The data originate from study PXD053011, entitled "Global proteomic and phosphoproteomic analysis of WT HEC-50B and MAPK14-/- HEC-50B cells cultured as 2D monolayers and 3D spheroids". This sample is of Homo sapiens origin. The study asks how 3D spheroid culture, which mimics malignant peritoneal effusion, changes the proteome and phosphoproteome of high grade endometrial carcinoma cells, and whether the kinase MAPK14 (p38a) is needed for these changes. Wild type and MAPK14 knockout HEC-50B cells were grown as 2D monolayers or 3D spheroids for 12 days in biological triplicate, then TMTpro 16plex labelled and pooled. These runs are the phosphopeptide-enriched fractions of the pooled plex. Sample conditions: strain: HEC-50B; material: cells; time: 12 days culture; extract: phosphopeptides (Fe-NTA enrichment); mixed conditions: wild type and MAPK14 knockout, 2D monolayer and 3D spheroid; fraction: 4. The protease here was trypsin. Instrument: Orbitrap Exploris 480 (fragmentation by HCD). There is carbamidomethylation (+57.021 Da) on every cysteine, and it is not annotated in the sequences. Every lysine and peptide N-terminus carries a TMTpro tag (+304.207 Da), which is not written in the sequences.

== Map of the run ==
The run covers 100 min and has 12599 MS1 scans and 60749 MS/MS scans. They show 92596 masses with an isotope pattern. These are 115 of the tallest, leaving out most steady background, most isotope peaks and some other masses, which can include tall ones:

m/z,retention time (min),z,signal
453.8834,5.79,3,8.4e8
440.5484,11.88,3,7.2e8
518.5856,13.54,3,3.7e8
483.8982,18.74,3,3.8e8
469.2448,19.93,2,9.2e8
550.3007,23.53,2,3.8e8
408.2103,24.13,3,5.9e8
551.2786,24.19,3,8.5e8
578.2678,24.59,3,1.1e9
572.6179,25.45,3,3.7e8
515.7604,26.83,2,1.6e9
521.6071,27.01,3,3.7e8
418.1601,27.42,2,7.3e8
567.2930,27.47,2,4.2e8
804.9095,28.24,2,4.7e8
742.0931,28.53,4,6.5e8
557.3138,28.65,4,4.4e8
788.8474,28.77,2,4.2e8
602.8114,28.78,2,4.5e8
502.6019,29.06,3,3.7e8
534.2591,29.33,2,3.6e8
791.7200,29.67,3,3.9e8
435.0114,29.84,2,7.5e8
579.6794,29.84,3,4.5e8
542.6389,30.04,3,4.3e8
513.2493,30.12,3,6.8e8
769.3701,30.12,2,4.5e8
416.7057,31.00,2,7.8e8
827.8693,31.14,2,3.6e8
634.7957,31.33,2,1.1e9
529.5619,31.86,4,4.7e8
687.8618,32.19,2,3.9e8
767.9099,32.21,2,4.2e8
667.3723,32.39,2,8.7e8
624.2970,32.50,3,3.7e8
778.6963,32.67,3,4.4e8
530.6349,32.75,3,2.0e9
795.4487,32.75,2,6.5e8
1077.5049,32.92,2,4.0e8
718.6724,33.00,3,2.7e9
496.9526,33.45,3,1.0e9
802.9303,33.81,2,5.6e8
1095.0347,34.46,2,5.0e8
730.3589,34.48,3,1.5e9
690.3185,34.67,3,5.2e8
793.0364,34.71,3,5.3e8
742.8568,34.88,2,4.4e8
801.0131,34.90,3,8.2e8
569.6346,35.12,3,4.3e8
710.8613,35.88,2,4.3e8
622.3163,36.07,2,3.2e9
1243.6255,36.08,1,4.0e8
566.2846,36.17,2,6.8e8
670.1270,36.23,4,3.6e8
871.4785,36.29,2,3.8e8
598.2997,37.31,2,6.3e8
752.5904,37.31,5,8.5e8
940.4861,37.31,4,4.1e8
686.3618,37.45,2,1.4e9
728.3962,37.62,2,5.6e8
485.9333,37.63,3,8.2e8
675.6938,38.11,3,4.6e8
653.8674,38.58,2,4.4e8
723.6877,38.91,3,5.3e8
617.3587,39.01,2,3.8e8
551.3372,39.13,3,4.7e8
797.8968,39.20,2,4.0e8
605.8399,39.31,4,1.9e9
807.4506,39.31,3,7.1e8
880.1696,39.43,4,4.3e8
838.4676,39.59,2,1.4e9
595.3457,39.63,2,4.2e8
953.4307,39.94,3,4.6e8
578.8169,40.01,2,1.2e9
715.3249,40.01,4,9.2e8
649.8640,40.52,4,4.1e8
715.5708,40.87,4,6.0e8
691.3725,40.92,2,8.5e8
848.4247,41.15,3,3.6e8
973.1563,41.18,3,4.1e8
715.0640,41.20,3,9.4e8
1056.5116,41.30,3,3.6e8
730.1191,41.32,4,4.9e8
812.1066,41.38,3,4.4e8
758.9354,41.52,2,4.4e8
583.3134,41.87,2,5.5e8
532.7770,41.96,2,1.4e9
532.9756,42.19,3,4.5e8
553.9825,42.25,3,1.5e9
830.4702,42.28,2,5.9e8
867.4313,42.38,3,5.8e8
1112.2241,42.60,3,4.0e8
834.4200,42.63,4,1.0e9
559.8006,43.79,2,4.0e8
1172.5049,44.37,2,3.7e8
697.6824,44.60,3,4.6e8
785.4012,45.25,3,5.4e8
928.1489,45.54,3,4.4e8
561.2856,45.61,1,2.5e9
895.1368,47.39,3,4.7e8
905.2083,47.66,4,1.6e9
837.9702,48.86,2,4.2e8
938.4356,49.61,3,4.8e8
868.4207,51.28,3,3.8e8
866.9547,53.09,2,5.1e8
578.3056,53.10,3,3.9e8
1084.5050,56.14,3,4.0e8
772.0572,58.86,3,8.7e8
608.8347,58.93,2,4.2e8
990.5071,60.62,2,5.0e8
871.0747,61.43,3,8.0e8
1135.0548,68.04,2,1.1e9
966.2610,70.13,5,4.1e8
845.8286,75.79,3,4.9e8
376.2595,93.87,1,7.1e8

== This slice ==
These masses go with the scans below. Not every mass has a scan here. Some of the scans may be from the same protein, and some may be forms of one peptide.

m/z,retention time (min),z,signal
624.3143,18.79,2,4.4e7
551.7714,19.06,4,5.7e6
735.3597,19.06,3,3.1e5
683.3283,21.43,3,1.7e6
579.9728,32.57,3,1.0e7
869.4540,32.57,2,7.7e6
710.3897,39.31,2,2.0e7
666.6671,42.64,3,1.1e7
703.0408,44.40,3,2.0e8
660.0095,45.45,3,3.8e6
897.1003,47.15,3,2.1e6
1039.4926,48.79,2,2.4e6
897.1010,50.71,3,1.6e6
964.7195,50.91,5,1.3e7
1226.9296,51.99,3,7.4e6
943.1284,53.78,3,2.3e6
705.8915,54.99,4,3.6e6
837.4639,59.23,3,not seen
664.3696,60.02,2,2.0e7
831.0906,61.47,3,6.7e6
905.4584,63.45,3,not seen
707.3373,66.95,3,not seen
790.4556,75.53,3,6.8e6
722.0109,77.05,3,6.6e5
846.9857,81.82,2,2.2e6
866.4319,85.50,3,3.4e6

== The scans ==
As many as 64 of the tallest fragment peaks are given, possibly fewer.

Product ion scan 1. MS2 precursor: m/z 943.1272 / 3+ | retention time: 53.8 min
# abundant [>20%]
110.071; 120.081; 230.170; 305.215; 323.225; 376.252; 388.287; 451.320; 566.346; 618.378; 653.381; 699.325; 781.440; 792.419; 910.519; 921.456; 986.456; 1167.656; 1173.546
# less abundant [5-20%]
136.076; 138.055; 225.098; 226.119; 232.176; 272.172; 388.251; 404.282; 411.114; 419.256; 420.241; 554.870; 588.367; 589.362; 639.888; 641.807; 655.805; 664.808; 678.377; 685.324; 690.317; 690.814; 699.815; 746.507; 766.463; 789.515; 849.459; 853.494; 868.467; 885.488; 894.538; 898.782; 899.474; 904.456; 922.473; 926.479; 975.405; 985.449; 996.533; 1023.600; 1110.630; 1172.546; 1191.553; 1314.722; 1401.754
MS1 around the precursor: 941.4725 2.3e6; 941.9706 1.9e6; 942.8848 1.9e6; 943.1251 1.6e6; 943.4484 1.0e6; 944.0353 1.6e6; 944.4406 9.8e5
Likeliest peptide: ASTNNESS(+79.97)NHSFGSLGSLSDK
Confidence in the match: 0.50
Could also be: ASTNNES(+79.97)SNHSFGSLGSLSDK, probability 0.35
Source protein: Serine/threonine-protein kinase tousled-like 1 (TLK1, Q9UKI8)
Peak identities for the leading candidate: {"H immonium": 110.071, "F immonium": 120.081, "int. HS": 225.098, "cleaved tag": 305.215, "b1": 376.252, "y1": 451.320, "y2": 566.346, "y3": 653.381, "b10-H3PO4²⁺": 664.808, "b4": 678.377, "y4": 766.463, "b5": 792.419, "y5": 853.494, "y6": 910.519, "b6": 921.456, "y7": 1023.600, "y8": 1110.630, "y9": 1167.656, "b9-H3PO4": 1191.553, "y10": 1314.722, "y11": 1401.754}

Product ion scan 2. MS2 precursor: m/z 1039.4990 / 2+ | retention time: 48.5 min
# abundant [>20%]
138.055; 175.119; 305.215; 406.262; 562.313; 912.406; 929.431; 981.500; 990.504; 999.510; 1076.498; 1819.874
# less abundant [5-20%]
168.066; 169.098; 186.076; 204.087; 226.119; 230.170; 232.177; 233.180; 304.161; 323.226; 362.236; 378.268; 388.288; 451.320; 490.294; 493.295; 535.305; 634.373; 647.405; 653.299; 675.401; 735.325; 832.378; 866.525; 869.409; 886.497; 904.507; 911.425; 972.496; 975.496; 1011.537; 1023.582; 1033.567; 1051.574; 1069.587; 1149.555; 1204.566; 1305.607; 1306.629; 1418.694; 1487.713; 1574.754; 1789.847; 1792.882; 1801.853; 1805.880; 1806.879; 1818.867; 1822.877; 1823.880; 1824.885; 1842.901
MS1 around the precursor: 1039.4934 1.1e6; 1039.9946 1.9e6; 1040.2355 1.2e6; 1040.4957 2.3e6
Likeliest peptide: TSS(+79.97)LTQFPPSQSEER
Confidence in the match: 0.90
Source protein: Ran-binding protein 3 (RANBP3, Q9H6Z4)
Peak identities: {"y1": 175.119, "y2": 304.161, "cleaved tag": 305.215, "a1": 378.268, "b1": 406.262, "b2": 493.295, "b3-H3PO4": 562.313, "y11²⁺": 653.299, "b4-H3PO4": 675.401, "y6": 735.325, "y7": 832.378, "b6-H3PO4": 904.507, "y8-H2O": 911.425, "y8-NH3": 912.406, "y8": 929.431, "p-H3PO4²⁺": 990.504, "b7-H3PO4": 1051.574, "y9": 1076.498, "b7": 1149.555, "y10": 1204.566, "y11": 1305.607, "y12": 1418.694, "y13-H3PO4": 1487.713, "y14-H3PO4": 1574.754, "b14-H3PO4": 1805.880, "b14-H3PO4 13C": 1806.879}

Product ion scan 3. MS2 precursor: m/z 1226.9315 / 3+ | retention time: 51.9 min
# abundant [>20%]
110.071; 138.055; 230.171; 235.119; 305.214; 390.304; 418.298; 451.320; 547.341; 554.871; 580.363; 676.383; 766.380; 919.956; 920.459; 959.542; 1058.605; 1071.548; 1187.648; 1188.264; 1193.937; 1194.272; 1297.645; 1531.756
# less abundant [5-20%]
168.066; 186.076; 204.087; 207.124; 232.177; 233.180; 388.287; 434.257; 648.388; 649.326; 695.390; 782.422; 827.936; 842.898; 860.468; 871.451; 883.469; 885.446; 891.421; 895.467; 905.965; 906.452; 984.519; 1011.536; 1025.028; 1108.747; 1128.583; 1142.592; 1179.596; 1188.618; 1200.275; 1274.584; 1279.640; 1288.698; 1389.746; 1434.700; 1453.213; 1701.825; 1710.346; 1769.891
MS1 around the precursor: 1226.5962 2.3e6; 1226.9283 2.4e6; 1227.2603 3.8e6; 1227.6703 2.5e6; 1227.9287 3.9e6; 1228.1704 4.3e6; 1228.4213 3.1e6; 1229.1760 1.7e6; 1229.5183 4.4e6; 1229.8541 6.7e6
Likeliest peptide: IEEPSVVETTHQDS(+79.97)PLPHPESTTSDEK picked at isotope +1
Confidence in the match: 0.99
Source protein: Cyclic AMP-dependent transcription factor ATF-2 (ATF2, P15336)
Peak identities: {"H immonium": 110.071, "int. PH-CO": 207.124, "int. PH": 235.119, "cleaved tag": 305.214, "a1": 390.304, "b1": 418.298, "y1": 451.320, "b2": 547.341, "y2": 580.363, "a3": 648.388, "y9²⁺": 649.326, "b3": 676.383, "y3": 695.390, "y11²⁺": 766.380, "y4": 782.422, "b12²⁺": 827.936, "b5": 860.468, "y13²⁺": 871.451, "y5": 883.469, "b13²⁺": 885.446, "y14-H3PO4²⁺": 905.965, "b14-H3PO4²⁺": 919.956, "b14-H3PO4²⁺ 13C": 920.459, "b6": 959.542, "y6": 984.519, "b16-H3PO4²⁺": 1025.028, "b7": 1058.605, "y7": 1071.548, "b8": 1187.648, "p-H3PO4³⁺": 1193.937, "p-H3PO4³⁺ 13C": 1194.272, "y9-H2O": 1279.640, "b9": 1288.698, "y9": 1297.645, "b10": 1389.746, "y10": 1434.700, "y11": 1531.756, "b13": 1769.891}

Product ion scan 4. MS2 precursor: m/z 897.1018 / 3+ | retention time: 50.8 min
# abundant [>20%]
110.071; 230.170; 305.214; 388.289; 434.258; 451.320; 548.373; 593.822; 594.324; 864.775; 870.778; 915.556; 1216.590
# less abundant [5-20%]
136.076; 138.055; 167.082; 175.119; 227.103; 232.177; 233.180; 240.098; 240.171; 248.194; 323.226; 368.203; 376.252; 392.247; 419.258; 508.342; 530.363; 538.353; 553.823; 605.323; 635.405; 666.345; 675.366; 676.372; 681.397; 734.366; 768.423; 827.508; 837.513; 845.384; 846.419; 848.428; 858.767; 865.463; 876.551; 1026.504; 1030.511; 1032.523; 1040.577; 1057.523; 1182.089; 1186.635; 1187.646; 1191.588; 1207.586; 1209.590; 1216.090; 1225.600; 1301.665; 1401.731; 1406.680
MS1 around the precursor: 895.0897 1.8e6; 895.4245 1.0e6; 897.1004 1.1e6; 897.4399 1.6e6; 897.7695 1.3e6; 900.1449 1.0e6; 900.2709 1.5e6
Likeliest peptide: SSGS(+79.97)ETEQVVDFSDRETK
Confidence in the match: 0.50
Could also be: SS(+79.97)GSETEQVVDFSDRETK, probability 0.40; SSGSET(+79.97)EQVVDFSDRETK, probability 0.05
Source protein: Histone acetyltransferase KAT7 (KAT7, O95251)
Peak identities for the leading candidate: {"cleaved tag": 305.214, "b1": 392.247, "y4²⁺": 419.258, "y1": 451.320, "y7²⁺": 593.822, "y7²⁺ 13C": 594.324, "b4-H3PO4": 605.323, "b5-H3PO4": 734.366, "y4": 837.513, "y7": 1186.635, "y7 13C": 1187.646, "b9-H3PO4": 1191.588, "y8": 1301.665}

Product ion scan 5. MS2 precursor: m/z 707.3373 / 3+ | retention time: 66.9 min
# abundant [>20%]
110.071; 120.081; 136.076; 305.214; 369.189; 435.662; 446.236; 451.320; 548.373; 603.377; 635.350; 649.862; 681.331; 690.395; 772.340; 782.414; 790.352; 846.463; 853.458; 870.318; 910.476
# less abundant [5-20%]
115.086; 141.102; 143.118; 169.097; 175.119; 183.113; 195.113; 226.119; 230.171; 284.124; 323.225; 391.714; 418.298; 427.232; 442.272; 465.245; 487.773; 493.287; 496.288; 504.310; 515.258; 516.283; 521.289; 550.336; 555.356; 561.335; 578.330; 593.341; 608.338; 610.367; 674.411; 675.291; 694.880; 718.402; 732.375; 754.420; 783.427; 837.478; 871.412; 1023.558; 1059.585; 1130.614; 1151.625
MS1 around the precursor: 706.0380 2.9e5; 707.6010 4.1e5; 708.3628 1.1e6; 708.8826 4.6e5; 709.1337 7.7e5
Likeliest peptide: CLGFAGLQVPCS(+79.97)PSSR
Confidence in the match: 0.98
Source protein: FERM domain-containing protein 4B (FRMD4B, Q9Y2L6)
Peak identities: {"F immonium": 120.081, "y1": 175.119, "cleaved tag": 305.214, "y7²⁺": 435.662, "y4": 446.236, "b1": 465.245, "y5-H3PO4": 515.258, "a2": 550.336, "b2": 578.330, "b3": 635.350, "y6-H3PO4": 675.291, "a4": 754.420, "y7-H3PO4": 772.340, "b4": 782.414, "b5": 853.458, "y7": 870.318, "y8-H3PO4": 871.412, "b6": 910.476, "b7": 1023.558, "b8": 1151.625}

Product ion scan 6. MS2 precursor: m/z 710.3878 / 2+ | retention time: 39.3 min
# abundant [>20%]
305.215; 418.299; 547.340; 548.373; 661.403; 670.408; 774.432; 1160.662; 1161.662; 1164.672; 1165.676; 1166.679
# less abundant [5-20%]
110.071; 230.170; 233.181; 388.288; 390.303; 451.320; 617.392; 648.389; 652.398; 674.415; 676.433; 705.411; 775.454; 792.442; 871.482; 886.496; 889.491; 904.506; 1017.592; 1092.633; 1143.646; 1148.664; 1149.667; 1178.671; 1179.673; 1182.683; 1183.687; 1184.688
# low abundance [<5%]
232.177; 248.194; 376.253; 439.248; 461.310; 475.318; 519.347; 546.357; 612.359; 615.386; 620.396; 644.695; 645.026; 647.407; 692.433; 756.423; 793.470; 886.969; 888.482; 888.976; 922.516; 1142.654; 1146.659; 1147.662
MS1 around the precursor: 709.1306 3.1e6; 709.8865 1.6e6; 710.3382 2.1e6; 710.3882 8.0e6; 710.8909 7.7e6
Likeliest peptide: IETGS(+79.97)PK
Confidence in the match: 0.99
Source protein: Serine/arginine-rich splicing factor 11 (SRSF11, Q05519)
Peak identities: {"cleaved tag": 305.215, "a1": 390.303, "b1": 418.299, "y1": 451.320, "a2": 519.347, "b2": 547.340, "y2": 548.373, "y3-H3PO4": 617.392, "a3": 620.396, "b3": 648.389, "p-H3PO4²⁺": 661.403, "y4-H3PO4": 674.415, "b4": 705.411, "b5-H3PO4": 774.432, "b6-H3PO4": 871.482, "y6-H3PO4": 904.506}

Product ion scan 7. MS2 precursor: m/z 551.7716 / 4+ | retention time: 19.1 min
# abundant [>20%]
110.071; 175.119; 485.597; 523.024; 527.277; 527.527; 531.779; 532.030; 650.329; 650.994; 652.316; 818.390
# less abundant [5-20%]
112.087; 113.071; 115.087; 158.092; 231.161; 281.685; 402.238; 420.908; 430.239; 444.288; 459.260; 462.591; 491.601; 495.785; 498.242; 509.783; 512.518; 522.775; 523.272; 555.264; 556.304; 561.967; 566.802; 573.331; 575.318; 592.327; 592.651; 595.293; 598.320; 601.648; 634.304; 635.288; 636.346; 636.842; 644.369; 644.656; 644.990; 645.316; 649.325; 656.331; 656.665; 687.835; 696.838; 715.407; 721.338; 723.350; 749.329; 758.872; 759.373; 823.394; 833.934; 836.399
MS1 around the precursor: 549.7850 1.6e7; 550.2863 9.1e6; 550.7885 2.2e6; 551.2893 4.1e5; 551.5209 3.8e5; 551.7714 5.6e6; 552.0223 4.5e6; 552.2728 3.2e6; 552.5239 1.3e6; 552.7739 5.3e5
Likeliest peptide: REAAANTNRPS(+79.97)PGGHER
Confidence in the match: 0.99
Source protein: Nuclear protein 1 (NUPR1, O60356)
Peak identities: {"H immonium": 110.071, "R-NH3 immonium": 112.087, "y1-NH3": 158.092, "y1": 175.119, "b1²⁺": 231.161, "b5²⁺": 402.238, "b9³⁺": 430.239, "b6²⁺": 459.260, "b10³⁺": 462.591, "y4": 498.242, "b7²⁺": 509.783, "p-H3PO4⁴⁺": 527.277, "p-H3PO4⁴⁺ 13C": 527.527, "y5": 555.264, "b8²⁺": 566.802, "b2-NH3": 573.331, "y11-H3PO4²⁺": 595.293, "b15³⁺": 634.304, "y6-NH3": 635.288, "b9-NH3²⁺": 636.346, "b9-NH3²⁺ 13C": 636.842, "b3-NH3": 644.369, "y6": 652.316, "y13-H3PO4²⁺": 687.835, "b4-NH3": 715.407, "y7-H3PO4": 721.338, "y14-H3PO4²⁺": 723.350, "y15-H3PO4²⁺": 758.872, "y15-H3PO4²⁺ 13C": 759.373, "y8-H3PO4": 818.390, "y16-H3PO4²⁺": 823.394}

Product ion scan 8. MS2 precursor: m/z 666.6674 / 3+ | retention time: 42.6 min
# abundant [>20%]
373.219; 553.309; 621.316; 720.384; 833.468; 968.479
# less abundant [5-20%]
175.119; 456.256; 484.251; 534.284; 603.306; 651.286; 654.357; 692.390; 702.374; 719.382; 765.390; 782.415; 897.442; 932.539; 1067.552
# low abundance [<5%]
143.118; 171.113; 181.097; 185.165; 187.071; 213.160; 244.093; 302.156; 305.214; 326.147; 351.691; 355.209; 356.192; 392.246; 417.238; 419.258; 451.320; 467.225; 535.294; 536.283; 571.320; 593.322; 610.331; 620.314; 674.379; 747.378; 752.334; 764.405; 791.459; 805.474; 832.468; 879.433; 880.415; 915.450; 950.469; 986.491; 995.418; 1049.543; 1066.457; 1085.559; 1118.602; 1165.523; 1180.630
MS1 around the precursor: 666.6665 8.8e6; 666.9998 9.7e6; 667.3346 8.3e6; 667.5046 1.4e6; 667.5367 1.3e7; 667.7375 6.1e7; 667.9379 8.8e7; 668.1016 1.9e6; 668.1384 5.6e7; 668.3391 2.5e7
Likeliest peptide: NDSVIVADQTPT(+79.97)PTR
Confidence in the match: 0.99
Source protein: Cyclic AMP-dependent transcription factor ATF-2 (ATF2, P15336)
Peak identities: {"int. VA-CO": 143.118, "int. VA": 171.113, "y1": 175.119, "int. VI-CO": 185.165, "int. AD": 187.071, "int. VI": 213.160, "int. DQ": 244.093, "cleaved tag": 305.214, "y5²⁺": 326.147, "y3-H2O": 355.209, "y3-NH3": 356.192, "y3": 373.219, "b1": 419.258, "y4-H3PO4": 456.256, "b2": 534.284, "y5-H3PO4": 553.309, "a3": 593.322, "b3-H2O": 603.306, "b3": 621.316, "y5": 651.286, "y6-H3PO4": 654.357, "a4": 692.390, "b4-H2O": 702.374, "b4": 720.384, "y6": 752.334, "y7-H3PO4": 782.415, "a5": 805.474, "b5": 833.468, "y8-H3PO4": 897.442, "b6": 932.539, "y9-H3PO4": 968.479, "y8": 995.418, "y9": 1066.457, "y10-H3PO4": 1067.552, "b8": 1118.602, "y10": 1165.523, "y11-H3PO4": 1180.630}

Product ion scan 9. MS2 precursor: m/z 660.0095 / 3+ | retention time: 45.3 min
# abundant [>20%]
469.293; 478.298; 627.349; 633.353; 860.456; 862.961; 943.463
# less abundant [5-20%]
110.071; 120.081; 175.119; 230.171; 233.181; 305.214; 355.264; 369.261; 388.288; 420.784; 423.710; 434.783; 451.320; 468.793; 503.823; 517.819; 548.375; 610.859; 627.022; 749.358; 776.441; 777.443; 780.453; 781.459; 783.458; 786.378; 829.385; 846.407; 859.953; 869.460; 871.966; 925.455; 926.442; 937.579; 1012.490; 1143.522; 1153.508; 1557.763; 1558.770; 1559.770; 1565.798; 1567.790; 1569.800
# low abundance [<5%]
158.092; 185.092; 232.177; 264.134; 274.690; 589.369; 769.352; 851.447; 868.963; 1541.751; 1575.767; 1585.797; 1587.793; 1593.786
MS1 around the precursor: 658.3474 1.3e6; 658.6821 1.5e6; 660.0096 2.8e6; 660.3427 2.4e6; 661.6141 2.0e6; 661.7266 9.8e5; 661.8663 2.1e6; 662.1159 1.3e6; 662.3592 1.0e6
Likeliest peptide: KMS(+79.97)PPPSGFGER
Confidence in the match: 0.99
Source protein: Isoform 2 of Ribonucleoprotein PTB-binding 1 (RAVER1, Q8IY67-2)
Peak identities: {"F immonium": 120.081, "y1-NH3": 158.092, "y1": 175.119, "int. PS": 185.092, "cleaved tag": 305.214, "b1²⁺": 369.261, "y8²⁺": 423.710, "b2²⁺": 434.783, "b3-H3PO4²⁺": 469.293, "b4-H3PO4²⁺": 517.819, "p-H3PO4³⁺": 627.349, "y7": 749.358, "y8-NH3": 829.385, "y8": 846.407, "y9-H2O": 925.455, "y9-NH3": 926.442, "b3-H3PO4": 937.579, "y9": 943.463, "y10-H3PO4": 1012.490, "y11-H3PO4": 1143.522}

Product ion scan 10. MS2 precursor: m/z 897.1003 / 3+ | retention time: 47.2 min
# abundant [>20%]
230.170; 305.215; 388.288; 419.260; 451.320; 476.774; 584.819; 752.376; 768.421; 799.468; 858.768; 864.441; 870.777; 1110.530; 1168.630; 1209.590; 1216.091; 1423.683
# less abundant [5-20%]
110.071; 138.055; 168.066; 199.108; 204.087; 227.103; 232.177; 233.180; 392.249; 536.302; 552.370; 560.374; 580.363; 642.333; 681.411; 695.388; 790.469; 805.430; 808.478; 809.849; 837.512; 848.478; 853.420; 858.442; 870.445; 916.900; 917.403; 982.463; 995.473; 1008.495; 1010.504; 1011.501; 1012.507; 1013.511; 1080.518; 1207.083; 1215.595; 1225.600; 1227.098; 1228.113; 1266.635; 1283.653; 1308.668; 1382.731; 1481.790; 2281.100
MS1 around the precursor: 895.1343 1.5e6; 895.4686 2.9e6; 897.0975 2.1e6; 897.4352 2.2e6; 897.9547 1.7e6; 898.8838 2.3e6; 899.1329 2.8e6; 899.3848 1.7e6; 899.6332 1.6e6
Likeliest peptide: SSGSETEQVVDFS(+79.97)DRETK
Confidence in the match: 0.99
Source protein: Histone acetyltransferase KAT7 (KAT7, O95251)
Peak identities: {"cleaved tag": 305.215, "b1": 392.249, "y4²⁺": 419.260, "y1": 451.320, "y5²⁺": 476.774, "b3": 536.302, "y2": 552.370, "y7-H3PO4²⁺": 584.819, "y8-H3PO4²⁺": 642.333, "y3": 681.411, "b5": 752.376, "y11-H3PO4²⁺": 805.430, "y4": 837.512, "b6": 853.420, "p-H3PO4³⁺": 864.441, "b7": 982.463, "b8": 1110.530, "y7-H3PO4": 1168.630, "b9": 1209.590, "y8-H3PO4": 1283.653, "b10": 1308.668, "y9-H3PO4": 1382.731, "b11": 1423.683, "y10-H3PO4": 1481.790}

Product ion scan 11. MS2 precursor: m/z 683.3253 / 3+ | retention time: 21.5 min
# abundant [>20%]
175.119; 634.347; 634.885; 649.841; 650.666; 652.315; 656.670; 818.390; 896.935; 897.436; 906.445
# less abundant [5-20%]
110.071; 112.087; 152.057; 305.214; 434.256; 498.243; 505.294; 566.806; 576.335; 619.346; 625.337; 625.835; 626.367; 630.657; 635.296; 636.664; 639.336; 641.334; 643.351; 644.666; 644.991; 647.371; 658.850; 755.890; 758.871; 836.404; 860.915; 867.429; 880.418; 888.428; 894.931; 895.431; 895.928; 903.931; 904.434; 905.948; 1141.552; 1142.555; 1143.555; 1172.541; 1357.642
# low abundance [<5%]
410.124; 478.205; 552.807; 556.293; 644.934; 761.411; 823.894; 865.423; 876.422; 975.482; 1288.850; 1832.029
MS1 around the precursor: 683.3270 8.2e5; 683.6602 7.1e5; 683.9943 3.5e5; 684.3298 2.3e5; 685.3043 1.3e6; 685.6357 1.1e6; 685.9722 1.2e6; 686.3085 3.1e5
Relative to scan 7, this peptide measures about 156.10 Da lighter. Shared peaks include scan 7's y1, y4 and y6.
Likeliest peptide: EAAANTNRPS(+79.97)PGGHER
Confidence in the match: 0.98
Source protein: Nuclear protein 1 (NUPR1, O60356)
Peak identities: {"H immonium": 110.071, "R-NH3 immonium": 112.087, "y1": 175.119, "cleaved tag": 305.214, "b1": 434.256, "int. PGGHE": 478.205, "y4": 498.243, "b2": 505.294, "b8²⁺": 566.806, "b3": 576.335, "y6-NH3": 635.296, "b4": 647.371, "b10-H3PO4²⁺": 649.841, "p-H3PO4³⁺": 650.666, "y6": 652.315, "y15-H3PO4²⁺": 758.871, "b5": 761.411, "y8-H3PO4": 818.390}

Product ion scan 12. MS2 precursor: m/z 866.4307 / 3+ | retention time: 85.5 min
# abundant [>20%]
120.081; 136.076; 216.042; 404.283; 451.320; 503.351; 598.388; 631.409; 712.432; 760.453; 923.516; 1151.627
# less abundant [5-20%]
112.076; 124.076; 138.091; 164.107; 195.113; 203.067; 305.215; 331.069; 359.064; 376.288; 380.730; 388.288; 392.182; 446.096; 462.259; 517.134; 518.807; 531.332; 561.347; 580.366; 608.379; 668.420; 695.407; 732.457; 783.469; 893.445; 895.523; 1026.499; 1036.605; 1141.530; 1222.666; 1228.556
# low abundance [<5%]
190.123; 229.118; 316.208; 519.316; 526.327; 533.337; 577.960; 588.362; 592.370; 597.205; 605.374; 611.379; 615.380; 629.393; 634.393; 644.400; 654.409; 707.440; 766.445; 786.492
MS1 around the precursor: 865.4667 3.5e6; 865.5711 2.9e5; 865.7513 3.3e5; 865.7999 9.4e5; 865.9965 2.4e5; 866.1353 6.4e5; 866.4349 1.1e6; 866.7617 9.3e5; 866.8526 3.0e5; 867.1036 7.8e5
Likeliest peptide: VVQEYIDAFSDY(+79.97)ANFK
Confidence in the match: 0.95
Source protein: Receptor-type tyrosine-protein phosphatase alpha (PTPRA, P18433)
Peak identities: {"F immonium": 120.081, "Y immonium": 136.076, "int. SD": 203.067, "Y(ph) immonium": 216.042, "int. ID": 229.118, "cleaved tag": 305.215, "int. DY(+79.97)-CO": 331.069, "int. DY(+79.97)": 359.064, "a1": 376.288, "int. YID": 392.182, "b1": 404.283, "int. SDY(+79.97)": 446.096, "y1": 451.320, "b2": 503.351, "int. SDY(+79.97)A": 517.134, "y2": 598.388, "b3": 631.409, "y3-NH3": 695.407, "y3": 712.432, "a4": 732.457, "b4": 760.453, "y4-NH3": 766.445, "y4": 783.469, "a5": 895.523, "b5": 923.516, "y5": 1026.499, "b6": 1036.605, "y6": 1141.530, "b7": 1151.627, "b8": 1222.666, "y7": 1228.556}

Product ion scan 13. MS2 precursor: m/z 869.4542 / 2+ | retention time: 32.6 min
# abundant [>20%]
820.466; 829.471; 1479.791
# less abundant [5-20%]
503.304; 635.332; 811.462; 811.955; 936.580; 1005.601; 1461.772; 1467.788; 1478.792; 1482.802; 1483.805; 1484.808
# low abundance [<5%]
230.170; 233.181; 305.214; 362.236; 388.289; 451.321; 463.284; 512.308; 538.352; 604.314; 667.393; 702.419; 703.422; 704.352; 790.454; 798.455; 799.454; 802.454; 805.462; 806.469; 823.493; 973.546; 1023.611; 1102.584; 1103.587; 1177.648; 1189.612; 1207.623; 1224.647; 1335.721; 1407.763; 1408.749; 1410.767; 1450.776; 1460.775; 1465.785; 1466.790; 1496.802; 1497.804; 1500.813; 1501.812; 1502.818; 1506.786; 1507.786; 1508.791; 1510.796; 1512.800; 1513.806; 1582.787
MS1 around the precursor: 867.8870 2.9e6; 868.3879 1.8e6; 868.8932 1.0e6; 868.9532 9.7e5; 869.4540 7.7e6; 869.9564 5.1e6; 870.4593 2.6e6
Likeliest peptide: GTGDS(+79.97)LRESK
Confidence in the match: 0.99
Source protein: Serine/arginine-rich splicing factor 11 (SRSF11, Q05519)
Peak identities: {"cleaved tag": 305.214, "b1": 362.236, "y1": 451.321, "b2": 463.284, "y6-H3PO4²⁺": 503.304, "y2": 538.352, "b4": 635.332, "y3": 667.393, "b5-H3PO4": 704.352, "y4-NH3": 806.469, "p-H3PO4²⁺": 820.466, "y4": 823.493, "y5": 936.580, "b7-H3PO4": 973.546, "y6-H3PO4": 1005.601, "b8-H3PO4": 1102.584, "y6": 1103.587, "y8-H3PO4": 1177.648, "b9-H3PO4": 1189.612}

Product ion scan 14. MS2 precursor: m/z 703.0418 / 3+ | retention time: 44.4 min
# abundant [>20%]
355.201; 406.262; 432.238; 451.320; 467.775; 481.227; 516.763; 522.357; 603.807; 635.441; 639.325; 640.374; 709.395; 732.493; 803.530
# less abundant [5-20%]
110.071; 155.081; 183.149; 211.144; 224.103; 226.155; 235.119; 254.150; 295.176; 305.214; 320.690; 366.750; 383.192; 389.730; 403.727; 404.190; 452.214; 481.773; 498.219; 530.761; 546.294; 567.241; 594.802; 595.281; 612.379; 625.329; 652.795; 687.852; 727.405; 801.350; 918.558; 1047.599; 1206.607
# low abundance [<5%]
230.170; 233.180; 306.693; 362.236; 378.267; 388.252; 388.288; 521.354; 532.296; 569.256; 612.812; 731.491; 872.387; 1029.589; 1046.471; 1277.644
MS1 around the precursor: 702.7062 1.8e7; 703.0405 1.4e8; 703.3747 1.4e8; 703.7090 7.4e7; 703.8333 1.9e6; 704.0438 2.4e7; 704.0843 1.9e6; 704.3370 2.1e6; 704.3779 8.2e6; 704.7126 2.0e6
Likeliest peptide: TT(+79.97)RDYEGPAIAPK
Confidence in the match: 0.65
Could also be: T(+79.97)TRDYEGPAIAPK, probability 0.20; TTRDY(+79.97)EGPAIAPK, probability 0.05
Source protein: Kinesin-like protein KIF3B (KIF3B, O15066)
Peak identities for the leading candidate: {"cleaved tag": 305.214, "y4²⁺": 366.750, "a1": 378.267, "b1": 406.262, "y1": 451.320, "b6-NH3²⁺": 567.241, "b8-H3PO4²⁺": 603.807, "b9-H3PO4²⁺": 639.325, "b8²⁺": 652.795, "y4": 732.493, "y5": 803.530, "b8-H3PO4": 1206.607, "b9-H3PO4": 1277.644}

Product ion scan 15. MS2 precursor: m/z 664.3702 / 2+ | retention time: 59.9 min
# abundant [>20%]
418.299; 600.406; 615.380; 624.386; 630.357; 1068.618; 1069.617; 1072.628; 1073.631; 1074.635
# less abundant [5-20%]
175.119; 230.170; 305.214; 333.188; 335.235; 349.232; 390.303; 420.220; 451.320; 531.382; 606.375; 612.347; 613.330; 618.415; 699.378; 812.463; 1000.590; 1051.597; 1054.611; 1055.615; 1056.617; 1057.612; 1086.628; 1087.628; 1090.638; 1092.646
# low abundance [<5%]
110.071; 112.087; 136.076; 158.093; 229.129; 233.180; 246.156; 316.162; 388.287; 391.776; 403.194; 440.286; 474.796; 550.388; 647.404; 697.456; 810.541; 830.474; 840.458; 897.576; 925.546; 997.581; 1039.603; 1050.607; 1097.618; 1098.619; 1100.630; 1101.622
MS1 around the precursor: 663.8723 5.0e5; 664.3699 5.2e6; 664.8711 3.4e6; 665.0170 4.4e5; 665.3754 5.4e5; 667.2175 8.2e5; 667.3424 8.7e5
Likeliest peptide: LLS(+79.97)PLSSAR
Confidence in the match: 0.99
Source protein: Isoform 2 of Ribonucleoprotein PTB-binding 1 (RAVER1, Q8IY67-2)
Peak identities: {"R-NH3 immonium": 112.087, "y1-NH3": 158.093, "y1": 175.119, "y2-NH3": 229.129, "y2": 246.156, "cleaved tag": 305.214, "y3-NH3": 316.162, "y3": 333.188, "a1": 390.303, "y4-NH3": 403.194, "b1": 418.299, "y4": 420.220, "b2": 531.382, "b3-H3PO4": 600.406, "y6-H2O": 612.347, "y6-NH3": 613.330, "p-H3PO4²⁺": 615.380, "y6": 630.357, "b4-H3PO4": 697.456, "y7-H3PO4": 699.378, "b5-H3PO4": 810.541, "y8-H3PO4": 812.463, "b6-H3PO4": 897.576}

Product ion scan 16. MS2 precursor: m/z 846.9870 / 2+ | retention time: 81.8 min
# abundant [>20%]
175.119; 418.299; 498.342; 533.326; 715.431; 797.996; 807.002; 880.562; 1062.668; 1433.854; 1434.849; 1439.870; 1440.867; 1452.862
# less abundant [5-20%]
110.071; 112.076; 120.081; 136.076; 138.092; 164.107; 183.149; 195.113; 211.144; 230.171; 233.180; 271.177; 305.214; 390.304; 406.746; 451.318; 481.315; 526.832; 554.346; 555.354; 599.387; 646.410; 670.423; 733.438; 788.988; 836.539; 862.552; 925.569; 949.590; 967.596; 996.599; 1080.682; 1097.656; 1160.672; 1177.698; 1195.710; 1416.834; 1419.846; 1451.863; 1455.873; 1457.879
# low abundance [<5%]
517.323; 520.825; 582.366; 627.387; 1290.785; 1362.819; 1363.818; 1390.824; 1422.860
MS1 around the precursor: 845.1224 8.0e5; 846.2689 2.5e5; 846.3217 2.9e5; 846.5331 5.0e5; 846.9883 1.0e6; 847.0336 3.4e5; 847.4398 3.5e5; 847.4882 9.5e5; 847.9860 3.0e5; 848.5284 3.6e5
Likeliest peptide: LDLS(+79.97)PLATPIIR
Confidence in the match: 0.99
Source protein: Cyclic AMP-dependent transcription factor ATF-2 (ATF2, P15336)
Peak identities: {"y1": 175.119, "int. PL-CO": 183.149, "int. PL": 211.144, "y2-NH3": 271.177, "cleaved tag": 305.214, "a1": 390.304, "b1": 418.299, "y4-NH3": 481.315, "y4": 498.342, "b2": 533.326, "y5-NH3": 582.366, "y5": 599.387, "b3": 646.410, "y6": 670.423, "b4-H3PO4": 715.431, "p-H3PO4²⁺": 797.996, "y8-H2O": 862.552, "y8": 880.562, "b6-H3PO4": 925.569, "y9-H3PO4": 949.590, "b7-H3PO4": 996.599, "y10-H3PO4": 1062.668, "b8-H3PO4": 1097.656, "y11-H3PO4": 1177.698}

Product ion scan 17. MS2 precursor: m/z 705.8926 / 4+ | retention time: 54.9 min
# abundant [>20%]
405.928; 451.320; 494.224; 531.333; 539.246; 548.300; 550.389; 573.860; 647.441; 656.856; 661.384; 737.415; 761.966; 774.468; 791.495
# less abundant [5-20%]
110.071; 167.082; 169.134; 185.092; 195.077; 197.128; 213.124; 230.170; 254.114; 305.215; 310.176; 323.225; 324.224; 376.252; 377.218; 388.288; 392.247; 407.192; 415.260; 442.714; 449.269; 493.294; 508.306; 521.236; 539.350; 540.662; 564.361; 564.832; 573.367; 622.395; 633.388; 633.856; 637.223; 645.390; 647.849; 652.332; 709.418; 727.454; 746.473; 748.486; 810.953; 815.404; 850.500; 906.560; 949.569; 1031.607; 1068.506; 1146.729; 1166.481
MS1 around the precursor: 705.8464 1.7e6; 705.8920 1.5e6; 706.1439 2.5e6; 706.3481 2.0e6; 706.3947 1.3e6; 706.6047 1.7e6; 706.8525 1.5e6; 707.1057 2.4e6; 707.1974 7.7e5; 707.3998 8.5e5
Likeliest peptide: no reliable match

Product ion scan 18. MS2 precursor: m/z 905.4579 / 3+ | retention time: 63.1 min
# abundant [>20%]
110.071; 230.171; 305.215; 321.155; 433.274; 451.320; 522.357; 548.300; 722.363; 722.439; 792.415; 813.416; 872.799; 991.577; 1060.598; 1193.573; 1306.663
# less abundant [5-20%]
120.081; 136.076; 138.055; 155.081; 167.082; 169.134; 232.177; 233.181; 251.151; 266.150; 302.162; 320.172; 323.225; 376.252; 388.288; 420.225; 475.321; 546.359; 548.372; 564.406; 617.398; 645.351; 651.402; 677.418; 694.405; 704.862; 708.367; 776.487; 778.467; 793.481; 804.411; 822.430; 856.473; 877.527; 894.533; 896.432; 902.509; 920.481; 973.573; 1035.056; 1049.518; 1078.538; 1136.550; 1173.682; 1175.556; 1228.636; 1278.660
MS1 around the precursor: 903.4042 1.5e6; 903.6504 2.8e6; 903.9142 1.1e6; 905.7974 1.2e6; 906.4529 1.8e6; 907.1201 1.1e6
Likeliest peptide: QDPFQESGLHLS(+79.97)PTAAEAK
Confidence in the match: 0.99
Source protein: Na(+)/H(+) exchange regulatory cofactor NHE-RF2 (NHERF2, Q15599)
Peak identities: {"H immonium": 110.071, "F immonium": 120.081, "int. LH": 251.151, "cleaved tag": 305.215, "b1": 433.274, "y1": 451.320, "y2": 522.357, "b2": 548.300, "b3": 645.351, "y3": 651.402, "y10²⁺": 704.862, "b10²⁺": 722.363, "y4": 722.439, "b4": 792.415, "y5": 793.481, "b12-H3PO4²⁺": 813.416, "p-H3PO4³⁺": 872.799, "y6": 894.533, "b5": 920.481, "y7-H2O": 973.573, "y7": 991.577, "y17-H3PO4²⁺": 1035.056, "b6": 1049.518, "y8-H3PO4": 1060.598, "b7": 1136.550, "y9-H3PO4": 1173.682, "b8-H2O": 1175.556, "b8": 1193.573, "a9": 1278.660, "b9": 1306.663}

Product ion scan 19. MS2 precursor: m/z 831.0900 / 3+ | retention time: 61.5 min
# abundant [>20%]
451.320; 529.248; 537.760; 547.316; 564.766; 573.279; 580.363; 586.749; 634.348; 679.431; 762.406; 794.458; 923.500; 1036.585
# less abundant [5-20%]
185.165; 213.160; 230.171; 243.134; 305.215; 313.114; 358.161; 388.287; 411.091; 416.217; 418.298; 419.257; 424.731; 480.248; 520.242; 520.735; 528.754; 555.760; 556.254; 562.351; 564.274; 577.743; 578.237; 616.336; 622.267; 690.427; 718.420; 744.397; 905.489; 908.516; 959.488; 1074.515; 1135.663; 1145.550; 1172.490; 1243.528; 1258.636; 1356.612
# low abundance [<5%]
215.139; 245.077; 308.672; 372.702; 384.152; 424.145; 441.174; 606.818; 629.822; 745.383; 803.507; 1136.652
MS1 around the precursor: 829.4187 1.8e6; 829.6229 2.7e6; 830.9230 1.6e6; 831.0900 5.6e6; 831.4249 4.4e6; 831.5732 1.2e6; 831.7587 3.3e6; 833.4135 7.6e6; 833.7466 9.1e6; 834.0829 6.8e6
Likeliest peptide: NQSQS(+79.97)QDALVLEDVEK
Confidence in the match: 0.98
Source protein: ATP-binding cassette sub-family C member 2 (ABCC2, Q92887)
Peak identities: {"int. LV-CO": 185.165, "int. LV": 213.160, "int. LE-CO": 215.139, "int. LE": 243.134, "int. ED": 245.077, "cleaved tag": 305.215, "int. LED": 358.161, "int. S(+79.97)QD": 411.091, "b1": 419.257, "y1": 451.320, "b2": 547.316, "y2-H2O": 562.351, "y2": 580.363, "b3-H2O": 616.336, "b3": 634.348, "y3": 679.431, "b4-H2O": 744.397, "b4-NH3": 745.383, "b4": 762.406, "y4": 794.458, "y5-H2O": 905.489, "y5": 923.500, "b6-H3PO4": 959.488, "y6": 1036.585, "b7-H3PO4": 1074.515, "y7": 1135.663, "b8-H3PO4": 1145.550, "b7": 1172.490, "b8": 1243.528, "b9-H3PO4": 1258.636, "b9": 1356.612}

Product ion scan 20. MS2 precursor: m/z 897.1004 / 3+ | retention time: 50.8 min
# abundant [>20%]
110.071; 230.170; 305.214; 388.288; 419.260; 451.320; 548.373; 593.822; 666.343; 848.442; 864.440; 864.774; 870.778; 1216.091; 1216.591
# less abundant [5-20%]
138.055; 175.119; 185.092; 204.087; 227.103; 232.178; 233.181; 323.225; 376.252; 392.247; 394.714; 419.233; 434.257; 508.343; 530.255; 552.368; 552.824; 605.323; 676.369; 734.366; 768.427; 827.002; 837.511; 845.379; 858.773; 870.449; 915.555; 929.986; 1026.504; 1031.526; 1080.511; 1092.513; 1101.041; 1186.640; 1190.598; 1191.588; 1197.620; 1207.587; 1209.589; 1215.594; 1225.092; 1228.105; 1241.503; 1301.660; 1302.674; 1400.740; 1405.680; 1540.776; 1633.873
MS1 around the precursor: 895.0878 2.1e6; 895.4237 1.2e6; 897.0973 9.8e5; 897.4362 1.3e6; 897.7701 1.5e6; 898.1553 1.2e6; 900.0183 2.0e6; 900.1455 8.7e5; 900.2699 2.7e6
The same precursor as scan 10, but 4 min later. A modification may sit on another residue here, which would move the fragments between the two sites. Recurring here: that scan's b1, y1, y2, y4 and y4²⁺.
Likeliest peptide: SSGS(+79.97)ETEQVVDFSDRETK
Confidence in the match: 0.55
Could also be: SS(+79.97)GSETEQVVDFSDRETK, probability 0.35; SSGSET(+79.97)EQVVDFSDRETK, probability 0.10
Source protein: Histone acetyltransferase KAT7 (KAT7, O95251)
Peak identities for the leading candidate: {"cleaved tag": 305.214, "b1": 392.247, "y4²⁺": 419.260, "y1": 451.320, "y2": 552.368, "y7²⁺": 593.822, "b4-H3PO4": 605.323, "b5-H3PO4": 734.366, "y4": 837.511, "p-H3PO4³⁺": 864.440, "p-H3PO4³⁺ 13C": 864.774, "y12-NH3²⁺": 870.449, "b8-H3PO4": 1092.513, "y7": 1186.640, "b9-H3PO4": 1191.588, "y8": 1301.660, "y8 13C": 1302.674, "y9": 1400.740, "b11-H3PO4": 1405.680}

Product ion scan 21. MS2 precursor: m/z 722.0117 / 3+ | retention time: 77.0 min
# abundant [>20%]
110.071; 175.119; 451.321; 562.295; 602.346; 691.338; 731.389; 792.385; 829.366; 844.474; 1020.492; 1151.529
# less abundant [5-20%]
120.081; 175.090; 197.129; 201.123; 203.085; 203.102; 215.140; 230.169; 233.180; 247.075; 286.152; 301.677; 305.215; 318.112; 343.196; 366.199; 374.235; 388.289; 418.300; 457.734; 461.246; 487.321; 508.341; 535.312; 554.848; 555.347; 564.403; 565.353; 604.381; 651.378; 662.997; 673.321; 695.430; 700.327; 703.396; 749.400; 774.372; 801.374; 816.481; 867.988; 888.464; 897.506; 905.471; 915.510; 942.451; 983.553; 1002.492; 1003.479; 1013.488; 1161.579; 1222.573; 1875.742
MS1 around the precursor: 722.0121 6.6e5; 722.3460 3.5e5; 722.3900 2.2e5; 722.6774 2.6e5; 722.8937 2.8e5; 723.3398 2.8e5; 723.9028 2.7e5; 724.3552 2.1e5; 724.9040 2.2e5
Likeliest peptide: S(+79.97)LDEIAMDLTETGTQR
Confidence in the match: 0.99
Source protein: FERM domain-containing protein 4B (FRMD4B, Q9Y2L6)
Peak identities: {"int. AM-CO": 175.090, "y1": 175.119, "int. LT-H2O": 197.129, "int. AM": 203.085, "int. LT": 215.140, "int. MD": 247.075, "y2-NH3": 286.152, "cleaved tag": 305.215, "int. AMD": 318.112, "y4": 461.246, "b2-H3PO4": 487.321, "y5": 562.295, "b3-H3PO4": 602.346, "y6-H2O": 673.321, "y6": 691.338, "b3": 700.327, "b4-H3PO4": 731.389, "y7-H2O": 774.372, "y7": 792.385, "a4": 801.374, "b4": 829.366, "b5-H3PO4": 844.474, "y8": 905.471, "b6-H3PO4": 915.510, "b5": 942.451, "y9-H2O": 1002.492, "y9-NH3": 1003.479, "b6": 1013.488, "y9": 1020.492, "y10": 1151.529, "b8-H3PO4": 1161.579, "y11": 1222.573}

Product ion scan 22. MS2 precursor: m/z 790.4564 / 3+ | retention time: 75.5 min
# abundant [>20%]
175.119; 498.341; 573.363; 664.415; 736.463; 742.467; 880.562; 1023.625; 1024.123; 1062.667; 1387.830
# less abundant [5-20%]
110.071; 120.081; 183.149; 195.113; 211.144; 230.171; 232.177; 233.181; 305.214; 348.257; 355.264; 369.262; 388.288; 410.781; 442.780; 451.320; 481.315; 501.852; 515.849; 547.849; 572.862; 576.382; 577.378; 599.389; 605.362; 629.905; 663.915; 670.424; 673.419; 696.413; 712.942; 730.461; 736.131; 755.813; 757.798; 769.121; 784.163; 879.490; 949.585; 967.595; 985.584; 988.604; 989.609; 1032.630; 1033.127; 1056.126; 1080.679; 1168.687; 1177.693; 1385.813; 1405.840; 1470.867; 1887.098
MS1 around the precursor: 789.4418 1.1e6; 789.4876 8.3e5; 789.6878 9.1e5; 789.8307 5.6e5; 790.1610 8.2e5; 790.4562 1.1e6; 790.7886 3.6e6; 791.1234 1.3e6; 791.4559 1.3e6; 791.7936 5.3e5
Compared with scan 16, this peptide measures about 676.39 Da heavier. Recurring here: scan 16's y1, y4, y5, y6 and y8.
Likeliest peptide: KM(+15.99)PLDLS(+79.97)PLATPIIR
Confidence in the match: 0.99
Source protein: Cyclic AMP-dependent transcription factor ATF-2 (ATF2, P15336)
Peak identities: {"y1": 175.119, "int. PL-CO": 183.149, "int. PL": 211.144, "cleaved tag": 305.214, "b1²⁺": 369.262, "b2²⁺": 442.780, "y4-NH3": 481.315, "y4": 498.341, "b4²⁺": 547.849, "y5": 599.389, "b5²⁺": 605.362, "y6": 670.424, "b7-H3PO4²⁺": 696.413, "p-H3PO4³⁺": 757.798, "p-CH4SO³⁺": 769.121, "y8": 880.562, "y9-H3PO4": 949.585, "y10-H3PO4": 1062.667, "y11-H3PO4": 1177.693, "y13-H3PO4": 1387.830}

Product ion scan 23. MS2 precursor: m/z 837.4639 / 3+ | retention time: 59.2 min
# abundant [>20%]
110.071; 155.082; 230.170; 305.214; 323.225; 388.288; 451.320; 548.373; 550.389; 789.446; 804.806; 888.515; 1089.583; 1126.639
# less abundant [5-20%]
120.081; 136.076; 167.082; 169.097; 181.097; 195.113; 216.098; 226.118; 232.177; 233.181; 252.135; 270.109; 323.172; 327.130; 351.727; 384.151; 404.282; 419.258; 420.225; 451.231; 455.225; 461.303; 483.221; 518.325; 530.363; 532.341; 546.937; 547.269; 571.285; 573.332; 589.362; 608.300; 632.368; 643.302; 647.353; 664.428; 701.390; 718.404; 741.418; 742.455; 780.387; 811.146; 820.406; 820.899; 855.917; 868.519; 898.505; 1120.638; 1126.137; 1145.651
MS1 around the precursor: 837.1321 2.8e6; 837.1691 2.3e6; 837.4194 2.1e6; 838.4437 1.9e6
Likeliest peptide: NVNS(+79.97)LKEDEELVK picked at isotope +1
Confidence in the match: 0.99
Source protein: ATP-binding cassette sub-family C member 2 (ABCC2, Q92887)
Peak identities: {"cleaved tag": 305.214, "b1": 419.258, "y1": 451.320, "b2": 518.325, "y2": 550.389, "b3": 632.368, "b4-H3PO4": 701.390}

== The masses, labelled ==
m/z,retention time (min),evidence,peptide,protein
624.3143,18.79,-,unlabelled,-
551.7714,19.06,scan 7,REAAANTNRPS(+79.97)PGGHER,NUPR1
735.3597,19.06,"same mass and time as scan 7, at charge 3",REAAANTNRPS(+79.97)PGGHER,NUPR1
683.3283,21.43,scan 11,EAAANTNRPS(+79.97)PGGHER,NUPR1
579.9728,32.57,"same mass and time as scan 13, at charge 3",GTGDS(+79.97)LRESK,SRSF11
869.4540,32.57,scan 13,GTGDS(+79.97)LRESK,SRSF11
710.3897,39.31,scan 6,IETGS(+79.97)PK,SRSF11
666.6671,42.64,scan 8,NDSVIVADQTPT(+79.97)PTR,ATF2
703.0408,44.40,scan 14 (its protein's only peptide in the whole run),TT(+79.97)RDYEGPAIAPK (site uncertain),KIF3B (rests on one peptide)
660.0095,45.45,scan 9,KMS(+79.97)PPPSGFGER,RAVER1
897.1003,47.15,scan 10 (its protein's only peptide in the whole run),SSGSETEQVVDFS(+79.97)DRETK,KAT7 (rests on one peptide)
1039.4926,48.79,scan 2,TSS(+79.97)LTQFPPSQSEER,RANBP3
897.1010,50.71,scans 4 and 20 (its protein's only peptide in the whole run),SSGS(+79.97)ETEQVVDFSDRETK (site uncertain),KAT7 (rests on one peptide)
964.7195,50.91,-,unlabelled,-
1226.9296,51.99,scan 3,IEEPSVVETTHQDS(+79.97)PLPHPESTTSDEK picked at isotope +1,ATF2
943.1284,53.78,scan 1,ASTNNESS(+79.97)NHSFGSLGSLSDK (site uncertain),TLK1
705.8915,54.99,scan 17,unlabelled,-
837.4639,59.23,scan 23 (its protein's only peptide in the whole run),NVNS(+79.97)LKEDEELVK picked at isotope +1,ABCC2 (rests on one peptide)
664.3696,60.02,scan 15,LLS(+79.97)PLSSAR,RAVER1
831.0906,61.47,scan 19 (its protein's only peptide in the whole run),NQSQS(+79.97)QDALVLEDVEK,ABCC2 (rests on one peptide)
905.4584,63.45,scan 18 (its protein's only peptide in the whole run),QDPFQESGLHLS(+79.97)PTAAEAK,NHERF2 (rests on one peptide)
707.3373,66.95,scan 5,CLGFAGLQVPCS(+79.97)PSSR,FRMD4B
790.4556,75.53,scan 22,KM(+15.99)PLDLS(+79.97)PLATPIIR,ATF2
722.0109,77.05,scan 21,S(+79.97)LDEIAMDLTETGTQR,FRMD4B
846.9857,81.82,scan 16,LDLS(+79.97)PLATPIIR,ATF2
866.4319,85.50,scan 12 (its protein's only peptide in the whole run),VVQEYIDAFSDY(+79.97)ANFK,PTPRA (rests on one peptide)

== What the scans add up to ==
- Scans 3, 8, 16 and 22: 4 peptides of Cyclic AMP-dependent transcription factor ATF-2 (ATF2, P15336). These scans cover residues 60-74, 106-120 and 123-149 of its 505 residues.
- Scans 5 and 21: 2 peptides of FERM domain-containing protein 4B (FRMD4B, Q9Y2L6). These scans cover residues 372-387 and 929-944 of its 1034 residues.
- Scans 6 and 13: 2 peptides of Serine/arginine-rich splicing factor 11 (SRSF11, Q05519). These scans cover residues 445-451 and 460-469 of its 484 residues.
- Scans 7 and 11: 2 peptides of Nuclear protein 1 (NUPR1, O60356). These scans cover residues 48-64 of its 82 residues.
- Scans 9 and 15: 2 peptides of Isoform 2 of Ribonucleoprotein PTB-binding 1 (RAVER1, Q8IY67-2). These scans cover residues 565-573 and 615-626 of its 739 residues.
- Scans 19 and 23: 2 peptides of ATP-binding cassette sub-family C member 2 (ABCC2, Q92887). These scans cover residues 279-294 and 935-947 of its 1545 residues.